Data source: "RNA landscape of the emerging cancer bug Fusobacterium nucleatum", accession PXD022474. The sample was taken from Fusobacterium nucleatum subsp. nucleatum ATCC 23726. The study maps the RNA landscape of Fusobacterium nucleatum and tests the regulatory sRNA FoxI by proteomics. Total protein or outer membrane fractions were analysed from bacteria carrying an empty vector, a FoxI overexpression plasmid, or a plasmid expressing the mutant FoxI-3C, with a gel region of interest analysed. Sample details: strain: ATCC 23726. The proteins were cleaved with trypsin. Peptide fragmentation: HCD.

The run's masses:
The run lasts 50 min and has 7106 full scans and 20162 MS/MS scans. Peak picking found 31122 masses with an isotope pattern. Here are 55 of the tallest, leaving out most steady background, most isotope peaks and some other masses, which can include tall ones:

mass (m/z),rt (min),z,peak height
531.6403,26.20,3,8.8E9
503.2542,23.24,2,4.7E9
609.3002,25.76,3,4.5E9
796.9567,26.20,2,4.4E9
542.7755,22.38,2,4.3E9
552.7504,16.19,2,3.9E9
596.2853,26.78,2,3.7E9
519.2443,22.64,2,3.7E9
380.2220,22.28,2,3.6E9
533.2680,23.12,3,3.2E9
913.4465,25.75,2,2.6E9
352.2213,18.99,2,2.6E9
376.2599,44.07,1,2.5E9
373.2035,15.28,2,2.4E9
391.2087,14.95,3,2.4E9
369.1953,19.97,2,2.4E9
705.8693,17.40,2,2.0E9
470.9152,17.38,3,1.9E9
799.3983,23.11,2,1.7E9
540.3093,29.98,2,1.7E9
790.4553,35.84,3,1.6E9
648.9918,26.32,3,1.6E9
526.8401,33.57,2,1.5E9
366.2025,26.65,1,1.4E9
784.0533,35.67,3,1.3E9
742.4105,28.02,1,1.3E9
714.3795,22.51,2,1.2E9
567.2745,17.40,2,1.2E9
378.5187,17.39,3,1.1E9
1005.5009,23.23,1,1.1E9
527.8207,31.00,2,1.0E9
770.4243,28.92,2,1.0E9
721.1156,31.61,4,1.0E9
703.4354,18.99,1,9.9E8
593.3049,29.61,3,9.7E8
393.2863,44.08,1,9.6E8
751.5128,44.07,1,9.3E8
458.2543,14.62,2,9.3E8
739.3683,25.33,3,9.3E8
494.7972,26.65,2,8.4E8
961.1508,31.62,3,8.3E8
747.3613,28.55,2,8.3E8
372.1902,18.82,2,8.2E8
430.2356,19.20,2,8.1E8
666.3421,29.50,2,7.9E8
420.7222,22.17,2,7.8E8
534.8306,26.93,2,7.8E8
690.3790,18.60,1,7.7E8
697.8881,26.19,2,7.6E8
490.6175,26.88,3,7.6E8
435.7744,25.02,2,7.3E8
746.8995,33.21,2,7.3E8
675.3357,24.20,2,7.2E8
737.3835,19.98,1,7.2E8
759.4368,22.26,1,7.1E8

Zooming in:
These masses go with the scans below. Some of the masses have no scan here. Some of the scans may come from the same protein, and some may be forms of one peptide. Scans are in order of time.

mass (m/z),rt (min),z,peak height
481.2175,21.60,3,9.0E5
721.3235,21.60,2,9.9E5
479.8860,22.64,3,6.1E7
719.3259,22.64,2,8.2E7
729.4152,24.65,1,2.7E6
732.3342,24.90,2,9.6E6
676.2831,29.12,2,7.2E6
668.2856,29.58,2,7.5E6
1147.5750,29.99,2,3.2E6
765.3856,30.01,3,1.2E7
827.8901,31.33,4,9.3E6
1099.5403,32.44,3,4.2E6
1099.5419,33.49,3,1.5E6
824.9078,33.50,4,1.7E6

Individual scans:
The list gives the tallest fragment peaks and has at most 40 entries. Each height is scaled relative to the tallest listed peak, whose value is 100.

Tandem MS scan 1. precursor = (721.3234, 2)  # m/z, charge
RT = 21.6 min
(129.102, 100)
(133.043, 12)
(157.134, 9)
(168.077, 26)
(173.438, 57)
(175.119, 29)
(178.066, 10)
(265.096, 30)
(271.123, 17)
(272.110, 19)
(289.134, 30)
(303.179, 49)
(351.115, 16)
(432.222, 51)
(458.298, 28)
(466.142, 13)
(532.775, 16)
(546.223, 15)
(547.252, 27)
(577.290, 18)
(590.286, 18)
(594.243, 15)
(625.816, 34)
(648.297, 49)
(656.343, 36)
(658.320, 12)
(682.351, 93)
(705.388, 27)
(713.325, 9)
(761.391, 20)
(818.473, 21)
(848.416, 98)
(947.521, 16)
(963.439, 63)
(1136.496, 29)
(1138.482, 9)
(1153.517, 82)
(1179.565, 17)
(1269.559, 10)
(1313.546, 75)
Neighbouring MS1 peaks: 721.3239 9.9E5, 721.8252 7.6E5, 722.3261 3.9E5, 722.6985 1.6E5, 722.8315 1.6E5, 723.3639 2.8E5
ID: KC(+57.02)W(+3.99)DSLTDEQR (prob. 0.90)
Protein: Bacterial extracellular solute-binding protein, family 7 (HMPREF0397_0438, D5RB53)
What each peak is: 175.119 is y1, 303.179 is y2, 432.222 is y3, 547.252 is y4, 648.297 is y5, 761.391 is y6, 848.416 is y7, 963.439 is y8, 1153.517 is y9, 1313.546 is y10, 289.134 is b2, 594.243 is b4, 1136.496 is y9-NH3, 271.123 is b2-H2O, 272.110 is b2-NH3, 351.115 is int C(+57.02)W(+3.99), 466.142 is int C(+57.02)W(+3.99)D, 133.043 is imm. C(cam)

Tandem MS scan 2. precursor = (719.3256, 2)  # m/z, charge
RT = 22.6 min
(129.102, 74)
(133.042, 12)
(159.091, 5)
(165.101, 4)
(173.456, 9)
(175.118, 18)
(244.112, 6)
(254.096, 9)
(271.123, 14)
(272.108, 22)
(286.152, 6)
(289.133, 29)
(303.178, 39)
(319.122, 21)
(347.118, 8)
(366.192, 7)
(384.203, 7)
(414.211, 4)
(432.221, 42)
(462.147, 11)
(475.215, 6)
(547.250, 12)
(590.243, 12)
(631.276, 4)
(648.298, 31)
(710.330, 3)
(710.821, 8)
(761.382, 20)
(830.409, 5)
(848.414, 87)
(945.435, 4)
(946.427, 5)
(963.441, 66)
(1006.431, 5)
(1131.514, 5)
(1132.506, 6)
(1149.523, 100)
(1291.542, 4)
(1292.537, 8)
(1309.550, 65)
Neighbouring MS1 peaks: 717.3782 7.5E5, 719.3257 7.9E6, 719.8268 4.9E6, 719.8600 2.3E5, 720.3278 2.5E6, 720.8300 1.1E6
Compared with scan 1, the neutral mass is about 4.00 Da lighter. Recurring here: scan 1's y1, y2, y3, y4, y5, y6, y7 and y8. Moved by the same mass: scan 1's b4 to 590.243, y9 to 1149.523, y10 to 1309.550.
ID: KC(+57.02)WDSLTDEQR (prob. 0.99)
Protein: Bacterial extracellular solute-binding protein, family 7 (HMPREF0397_0438, D5RB53)
What each peak is: 175.118 is y1, 303.178 is y2, 432.221 is y3, 547.250 is y4, 648.298 is y5, 761.382 is y6, 848.414 is y7, 963.441 is y8, 1149.523 is y9, 1309.550 is y10, 289.133 is b2, 475.215 is b3, 590.243 is b4, 1006.431 is b8, 286.152 is y2-NH3, 414.211 is y3-H2O, 631.276 is y5-NH3, 830.409 is y7-H2O, 945.435 is y8-H2O, 1131.514 is y9-H2O, 1132.506 is y9-NH3, 1291.542 is y10-H2O, 1292.537 is y10-NH3, 271.123 is b2-H2O, 272.108 is b2-NH3, 710.330 is precursor-H2O 2+, 710.821 is precursor-NH3 2+, 319.122 is int C(+57.02)W-CO, 347.118 is int C(+57.02)W, 462.147 is int C(+57.02)WD, 133.042 is imm. C(cam), 159.091 is imm. W

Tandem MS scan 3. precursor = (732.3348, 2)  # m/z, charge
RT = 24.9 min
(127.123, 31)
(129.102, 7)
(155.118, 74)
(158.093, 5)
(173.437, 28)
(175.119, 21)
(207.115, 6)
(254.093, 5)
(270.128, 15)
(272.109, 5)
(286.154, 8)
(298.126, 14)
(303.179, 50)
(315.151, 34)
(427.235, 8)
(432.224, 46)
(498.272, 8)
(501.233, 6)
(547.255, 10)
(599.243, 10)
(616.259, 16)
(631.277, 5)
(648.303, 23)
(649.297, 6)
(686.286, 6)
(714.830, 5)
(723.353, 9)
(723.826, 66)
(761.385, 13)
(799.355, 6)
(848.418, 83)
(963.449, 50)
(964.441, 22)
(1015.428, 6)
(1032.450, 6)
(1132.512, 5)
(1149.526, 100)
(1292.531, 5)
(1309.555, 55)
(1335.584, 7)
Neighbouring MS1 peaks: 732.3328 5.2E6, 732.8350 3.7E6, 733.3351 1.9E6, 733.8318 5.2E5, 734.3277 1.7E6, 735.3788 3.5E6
Compared with scan 2, the neutral mass is about 26.02 Da heavier. Recurring here: that scan's y3, y4, y5, y6, y7, y8, y9 and y10. Shifted by that mass: scan 2's b2 to 315.151, b3 to 501.233, b4 to 616.259, b8 to 1032.450.
ID: (+26.02)-KC(+57.02)WDSLTDEQR (prob. 0.90)
Protein: Bacterial extracellular solute-binding protein, family 7 (HMPREF0397_0438, D5RB53)
What each peak is: 175.119 is y1, 303.179 is y2, 432.224 is y3, 547.255 is y4, 648.303 is y5, 761.385 is y6, 848.418 is y7, 963.449 is y8, 1149.526 is y9, 1309.555 is y10, 155.118 is b1, 315.151 is b2, 501.233 is b3, 616.259 is b4, 1032.450 is b8, 158.093 is y1-NH3, 286.154 is y2-NH3, 631.277 is y5-NH3, 1132.512 is y9-NH3, 1292.531 is y10-NH3, 298.126 is b2-NH3, 799.355 is b6-NH3, 1015.428 is b8-NH3, 127.123 is a1, 723.826 is precursor-NH3 2+

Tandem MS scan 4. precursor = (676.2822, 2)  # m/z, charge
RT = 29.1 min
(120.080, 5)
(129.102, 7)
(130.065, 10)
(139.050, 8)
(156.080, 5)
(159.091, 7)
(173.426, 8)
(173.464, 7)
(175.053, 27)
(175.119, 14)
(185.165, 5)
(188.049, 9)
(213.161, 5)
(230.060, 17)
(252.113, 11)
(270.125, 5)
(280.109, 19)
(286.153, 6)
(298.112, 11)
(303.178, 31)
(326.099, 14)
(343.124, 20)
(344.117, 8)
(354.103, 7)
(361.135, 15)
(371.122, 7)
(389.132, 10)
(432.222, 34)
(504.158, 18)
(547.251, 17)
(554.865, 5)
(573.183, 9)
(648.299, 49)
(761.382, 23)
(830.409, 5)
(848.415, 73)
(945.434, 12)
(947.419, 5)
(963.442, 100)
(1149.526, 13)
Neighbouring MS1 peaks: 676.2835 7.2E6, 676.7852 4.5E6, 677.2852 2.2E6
Relative to scan 2, the neutral mass is about 86.09 Da lighter. Recurring here: scan 2's y2, y3, y4, y5, y6, y7, y8 and y9. Moved by the same mass: that scan's b3 to 389.132 (b2 here), b4 to 504.158 (b3 here).
ID: (+42.01)-C(+57.02)WDSLTDEQR (prob. 0.90)
Protein: Bacterial extracellular solute-binding protein, family 7 (HMPREF0397_0438, D5RB53)
What each peak is: 175.119 is y1, 303.178 is y2, 432.222 is y3, 547.251 is y4, 648.299 is y5, 761.382 is y6, 848.415 is y7, 963.442 is y8, 1149.526 is y9, 389.132 is b2, 504.158 is b3, 286.153 is y2-NH3, 830.409 is y7-H2O, 945.434 is y8-H2O, 371.122 is b2-H2O, 573.183 is b4-H2O, 175.053 is a1, 361.135 is a2, 159.091 is imm. W

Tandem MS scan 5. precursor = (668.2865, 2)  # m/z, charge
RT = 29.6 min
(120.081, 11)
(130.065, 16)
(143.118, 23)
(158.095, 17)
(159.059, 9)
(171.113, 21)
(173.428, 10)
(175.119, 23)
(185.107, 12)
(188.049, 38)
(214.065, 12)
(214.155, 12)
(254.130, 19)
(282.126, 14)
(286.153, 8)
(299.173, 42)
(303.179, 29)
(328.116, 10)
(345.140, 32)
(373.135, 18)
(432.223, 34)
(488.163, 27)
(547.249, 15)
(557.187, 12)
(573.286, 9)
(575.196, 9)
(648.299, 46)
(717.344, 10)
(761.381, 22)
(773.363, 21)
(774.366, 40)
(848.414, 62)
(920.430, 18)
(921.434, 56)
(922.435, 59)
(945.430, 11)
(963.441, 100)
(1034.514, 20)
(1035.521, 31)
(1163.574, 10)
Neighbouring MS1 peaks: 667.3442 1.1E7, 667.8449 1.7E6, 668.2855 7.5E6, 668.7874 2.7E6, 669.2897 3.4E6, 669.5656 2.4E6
Against scan 3, the neutral mass is about 128.10 Da lighter. Shared peaks include scan 3's y1, y2, y3, y4, y5, y6, y7 and y8. Shifted by that mass: scan 3's b3 to 373.135 (b2 here), b4 to 488.163 (b3 here).
ID: (+26.02)-C(+57.02)WDSLTDEQR (prob. 0.85)
Protein: Bacterial extracellular solute-binding protein, family 7 (HMPREF0397_0438, D5RB53)
What each peak is: 175.119 is y1, 303.179 is y2, 432.223 is y3, 547.249 is y4, 648.299 is y5, 761.381 is y6, 848.414 is y7, 963.441 is y8, 373.135 is b2, 488.163 is b3, 575.196 is b4, 158.095 is y1-NH3, 286.153 is y2-NH3, 945.430 is y8-H2O, 557.187 is b4-H2O, 159.059 is a1, 345.140 is a2

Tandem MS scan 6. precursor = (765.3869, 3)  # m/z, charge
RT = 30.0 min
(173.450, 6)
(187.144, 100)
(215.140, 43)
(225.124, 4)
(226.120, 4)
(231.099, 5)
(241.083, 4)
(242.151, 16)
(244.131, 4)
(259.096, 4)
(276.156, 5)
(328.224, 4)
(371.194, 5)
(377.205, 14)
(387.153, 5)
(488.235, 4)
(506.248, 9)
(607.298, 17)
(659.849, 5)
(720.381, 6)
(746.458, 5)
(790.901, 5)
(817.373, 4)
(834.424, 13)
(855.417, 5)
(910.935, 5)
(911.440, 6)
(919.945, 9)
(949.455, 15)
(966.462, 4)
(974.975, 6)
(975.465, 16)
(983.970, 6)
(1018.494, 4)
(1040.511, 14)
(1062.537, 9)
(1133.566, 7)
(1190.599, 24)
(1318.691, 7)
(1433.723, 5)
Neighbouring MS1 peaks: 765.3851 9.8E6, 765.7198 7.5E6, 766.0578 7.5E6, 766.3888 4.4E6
ID: TIIQEEFDKGALDNLTETEK (prob. 0.99)
Protein: Bacterial extracellular solute-binding protein, family 7 (HMPREF0397_0438, D5RB53)
What each peak is: 276.156 is y2, 377.205 is y3, 506.248 is y4, 607.298 is y5, 720.381 is y6, 834.424 is y7, 949.455 is y8, 1062.537 is y9, 1133.566 is y10, 1190.599 is y11, 1318.691 is y12, 659.849 is y12 2+, 1433.723 is y13, 790.901 is y14 2+, 855.417 is y15 2+, 919.945 is y16 2+, 983.970 is y17 2+, 1040.511 is y18 2+, 215.140 is b2, 328.224 is b3, 488.235 is y4-H2O, 910.935 is y16-H2O 2+, 974.975 is y17-H2O 2+, 975.465 is y17-NH3 2+, 187.144 is a2, 231.099 is int TE, 242.151 is int IQ, 244.131 is int DK, 371.194 is int IQE, 387.153 is int QEE, 911.440 is y16-H2O 2+ iso1

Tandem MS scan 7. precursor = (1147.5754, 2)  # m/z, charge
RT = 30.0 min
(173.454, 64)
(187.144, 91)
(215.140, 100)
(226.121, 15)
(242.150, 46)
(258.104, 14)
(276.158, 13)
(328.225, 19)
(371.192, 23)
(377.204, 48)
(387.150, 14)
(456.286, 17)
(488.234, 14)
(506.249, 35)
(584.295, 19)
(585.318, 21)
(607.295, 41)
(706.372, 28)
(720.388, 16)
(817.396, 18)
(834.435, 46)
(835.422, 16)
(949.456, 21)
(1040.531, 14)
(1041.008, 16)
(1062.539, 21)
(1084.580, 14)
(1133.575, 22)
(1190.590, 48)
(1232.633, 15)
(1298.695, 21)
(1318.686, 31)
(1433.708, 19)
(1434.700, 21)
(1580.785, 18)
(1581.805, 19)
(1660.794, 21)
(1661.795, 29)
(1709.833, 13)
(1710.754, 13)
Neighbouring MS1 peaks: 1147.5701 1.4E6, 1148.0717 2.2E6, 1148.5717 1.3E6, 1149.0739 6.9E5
The same neutral mass as scan 6, in a different charge state and at about the same time. Recurring here: scan 6's y7, y8, y9, y10, y11, y12, y13 and y18 2+.
ID: TIIQEEFDKGALDNLTETEK (prob. 0.99)
Protein: Bacterial extracellular solute-binding protein, family 7 (HMPREF0397_0438, D5RB53)
What each peak is: 276.158 is y2, 377.204 is y3, 506.249 is y4, 607.295 is y5, 720.388 is y6, 834.435 is y7, 949.456 is y8, 1062.539 is y9, 1133.575 is y10, 1190.590 is y11, 1318.686 is y12, 1433.708 is y13, 1580.785 is y14, 1709.833 is y15, 1040.531 is y18 2+, 215.140 is b2, 328.225 is b3, 456.286 is b4, 585.318 is b5, 1232.633 is b11, 488.234 is y4-H2O, 817.396 is y7-NH3, 835.422 is b15-H2O 2+, 187.144 is a2, 242.150 is int IQ, 371.192 is int IQE, 387.150 is int QEE, 1434.700 is y13 iso1

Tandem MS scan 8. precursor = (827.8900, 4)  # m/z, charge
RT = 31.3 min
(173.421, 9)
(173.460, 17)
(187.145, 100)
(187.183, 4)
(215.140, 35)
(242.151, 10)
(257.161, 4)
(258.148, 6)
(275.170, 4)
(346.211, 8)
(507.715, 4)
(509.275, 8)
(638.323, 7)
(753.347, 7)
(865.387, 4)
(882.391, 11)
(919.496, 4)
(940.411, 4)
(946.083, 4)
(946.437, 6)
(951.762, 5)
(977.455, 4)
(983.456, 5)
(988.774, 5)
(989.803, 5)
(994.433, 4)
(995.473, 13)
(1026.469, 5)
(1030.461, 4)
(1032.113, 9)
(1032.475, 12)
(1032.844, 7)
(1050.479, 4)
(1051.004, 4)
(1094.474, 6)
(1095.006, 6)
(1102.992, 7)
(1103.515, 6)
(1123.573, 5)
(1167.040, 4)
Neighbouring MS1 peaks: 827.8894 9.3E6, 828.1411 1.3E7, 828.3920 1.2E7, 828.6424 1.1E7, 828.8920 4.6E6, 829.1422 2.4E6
ID: TIIQEEFDKGALDNLTETEKLEDEYAQK and a calcium ion in place of two protons (+37.947 Da), position not fixed by the fragments (prob. 0.40)
Protein: Bacterial extracellular solute-binding protein, family 7 (HMPREF0397_0438, D5RB53), if the peptide is right
What each peak is: 275.170 is y2, 346.211 is y3, 509.275 is y4, 638.323 is y5, 753.347 is y6, 882.391 is y7, 995.473 is y8, 1123.573 is y9, 1102.992 is y19 2+, 1167.040 is y20 2+, 951.762 is y24 3+, 994.433 is y25 3+, 215.140 is b2, 257.161 is y2-H2O, 258.148 is y2-NH3, 977.455 is y8-H2O, 1030.461 is y17-NH3 2+, 1094.474 is y19-NH3 2+, 187.145 is a2, 1103.515 is precursor 3+, 242.151 is int IQ

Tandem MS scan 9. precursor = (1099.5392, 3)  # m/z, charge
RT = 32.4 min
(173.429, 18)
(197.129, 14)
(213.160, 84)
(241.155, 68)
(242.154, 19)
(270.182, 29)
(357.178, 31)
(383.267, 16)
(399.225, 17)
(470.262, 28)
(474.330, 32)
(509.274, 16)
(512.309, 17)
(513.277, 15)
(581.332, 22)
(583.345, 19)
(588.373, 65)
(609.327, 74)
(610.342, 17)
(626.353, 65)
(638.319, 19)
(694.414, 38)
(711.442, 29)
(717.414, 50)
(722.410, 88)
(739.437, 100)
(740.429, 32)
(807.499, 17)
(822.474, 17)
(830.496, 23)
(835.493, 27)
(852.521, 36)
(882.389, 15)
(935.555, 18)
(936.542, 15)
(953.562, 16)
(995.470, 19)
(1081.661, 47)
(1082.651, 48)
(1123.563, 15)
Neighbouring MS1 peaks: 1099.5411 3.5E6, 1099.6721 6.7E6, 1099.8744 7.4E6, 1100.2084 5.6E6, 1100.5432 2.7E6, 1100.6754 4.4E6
ID: unidentified

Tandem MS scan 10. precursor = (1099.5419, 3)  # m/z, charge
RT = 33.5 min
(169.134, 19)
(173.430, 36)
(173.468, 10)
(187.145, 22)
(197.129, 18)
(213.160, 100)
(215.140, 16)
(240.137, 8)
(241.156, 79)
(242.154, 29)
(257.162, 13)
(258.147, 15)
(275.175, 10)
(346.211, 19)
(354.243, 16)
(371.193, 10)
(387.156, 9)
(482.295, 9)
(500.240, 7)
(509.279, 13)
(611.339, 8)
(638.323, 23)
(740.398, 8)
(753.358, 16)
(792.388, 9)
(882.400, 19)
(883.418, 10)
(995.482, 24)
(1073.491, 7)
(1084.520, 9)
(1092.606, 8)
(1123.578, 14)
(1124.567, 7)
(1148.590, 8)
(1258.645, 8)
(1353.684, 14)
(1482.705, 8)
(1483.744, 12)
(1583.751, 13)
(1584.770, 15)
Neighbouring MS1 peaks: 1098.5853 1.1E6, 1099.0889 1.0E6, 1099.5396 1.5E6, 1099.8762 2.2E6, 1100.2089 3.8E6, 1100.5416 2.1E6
ID: (+26.02)-TIIQEEFDKGALDNLTETEKLEDEYAQK (prob. 0.85)
Protein: Bacterial extracellular solute-binding protein, family 7 (HMPREF0397_0438, D5RB53)
What each peak is: 275.175 is y2, 346.211 is y3, 509.279 is y4, 638.323 is y5, 753.358 is y6, 882.400 is y7, 995.482 is y8, 1123.578 is y9, 1353.684 is y11, 1482.705 is y12, 1583.751 is y13, 792.388 is y13 2+, 241.156 is b2, 354.243 is b3, 482.295 is b4, 611.339 is b5, 740.398 is b6, 1258.645 is b11, 257.162 is y2-H2O, 258.147 is y2-NH3, 213.160 is a2, 187.145 is int LT-CO, 215.140 is int LT, 242.154 is int IQ, 387.156 is int QEE, 500.240 is int IQEE

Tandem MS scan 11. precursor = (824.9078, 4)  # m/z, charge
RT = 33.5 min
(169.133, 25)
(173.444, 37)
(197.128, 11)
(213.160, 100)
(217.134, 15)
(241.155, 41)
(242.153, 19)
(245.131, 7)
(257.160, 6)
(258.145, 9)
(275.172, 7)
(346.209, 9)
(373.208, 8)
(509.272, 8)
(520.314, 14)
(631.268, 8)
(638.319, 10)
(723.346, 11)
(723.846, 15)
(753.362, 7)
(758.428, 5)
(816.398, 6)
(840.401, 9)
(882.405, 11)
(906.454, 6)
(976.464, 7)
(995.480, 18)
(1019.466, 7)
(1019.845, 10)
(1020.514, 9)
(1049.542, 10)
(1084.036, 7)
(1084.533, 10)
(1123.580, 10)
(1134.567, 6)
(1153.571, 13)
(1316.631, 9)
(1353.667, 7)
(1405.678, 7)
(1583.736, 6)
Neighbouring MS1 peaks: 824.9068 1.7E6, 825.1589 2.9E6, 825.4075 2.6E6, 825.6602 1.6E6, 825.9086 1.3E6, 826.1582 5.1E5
ID: (+26.02)-TIIQEEFDKGALDNLTETEKLEDEYAQK (prob. 0.35)
Protein: Bacterial extracellular solute-binding protein, family 7 (HMPREF0397_0438, D5RB53), if the peptide is right
What each peak is: 275.172 is y2, 346.209 is y3, 509.272 is y4, 638.319 is y5, 995.480 is y8, 1123.580 is y9, 1353.667 is y11, 1583.736 is y13, 1084.036 is y19 2+, 241.155 is b2, 257.160 is y2-H2O, 258.145 is y2-NH3, 840.401 is y14-NH3 2+, 723.346 is b6-NH3, 213.160 is a2, 242.153 is int IQ, 1084.533 is y19 2+ iso1

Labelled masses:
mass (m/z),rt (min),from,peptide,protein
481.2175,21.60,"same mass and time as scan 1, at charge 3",KC(+57.02)W(+3.99)DSLTDEQR,"Bacterial extracellular solute-binding protein, family 7 (D5RB53)"
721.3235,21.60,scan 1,KC(+57.02)W(+3.99)DSLTDEQR,"Bacterial extracellular solute-binding protein, family 7 (D5RB53)"
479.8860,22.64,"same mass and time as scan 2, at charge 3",KC(+57.02)WDSLTDEQR,"Bacterial extracellular solute-binding protein, family 7 (D5RB53)"
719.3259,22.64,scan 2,KC(+57.02)WDSLTDEQR,"Bacterial extracellular solute-binding protein, family 7 (D5RB53)"
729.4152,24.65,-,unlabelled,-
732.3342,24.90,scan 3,(+26.02)-KC(+57.02)WDSLTDEQR,"Bacterial extracellular solute-binding protein, family 7 (D5RB53)"
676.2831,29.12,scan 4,(+42.01)-C(+57.02)WDSLTDEQR,"Bacterial extracellular solute-binding protein, family 7 (D5RB53)"
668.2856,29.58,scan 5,(+26.02)-C(+57.02)WDSLTDEQR,"Bacterial extracellular solute-binding protein, family 7 (D5RB53)"
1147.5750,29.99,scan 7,TIIQEEFDKGALDNLTETEK,"Bacterial extracellular solute-binding protein, family 7 (D5RB53)"
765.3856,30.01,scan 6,TIIQEEFDKGALDNLTETEK,"Bacterial extracellular solute-binding protein, family 7 (D5RB53)"
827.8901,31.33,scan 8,TIIQEEFDKGALDNLTETEKLEDEYAQK + a calcium ion in place of two protons (+37.947 Da) (site open) (only a guess),"Bacterial extracellular solute-binding protein, family 7 (D5RB53), if the peptide is right"
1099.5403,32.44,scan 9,unlabelled,-
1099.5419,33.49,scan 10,(+26.02)-TIIQEEFDKGALDNLTETEKLEDEYAQK,"Bacterial extracellular solute-binding protein, family 7 (D5RB53)"
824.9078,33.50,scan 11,(+26.02)-TIIQEEFDKGALDNLTETEKLEDEYAQK (only a guess),"Bacterial extracellular solute-binding protein, family 7 (D5RB53), if the peptide is right"

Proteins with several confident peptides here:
- Scans 1, 2, 3, 4, 5, 6, 7 and 10: 4 peptides of Bacterial extracellular solute-binding protein, family 7 (HMPREF0397_0438, D5RB53). These scans cover residues 256-294 of its 347 residues. Scans 8 and 11 may belong here too.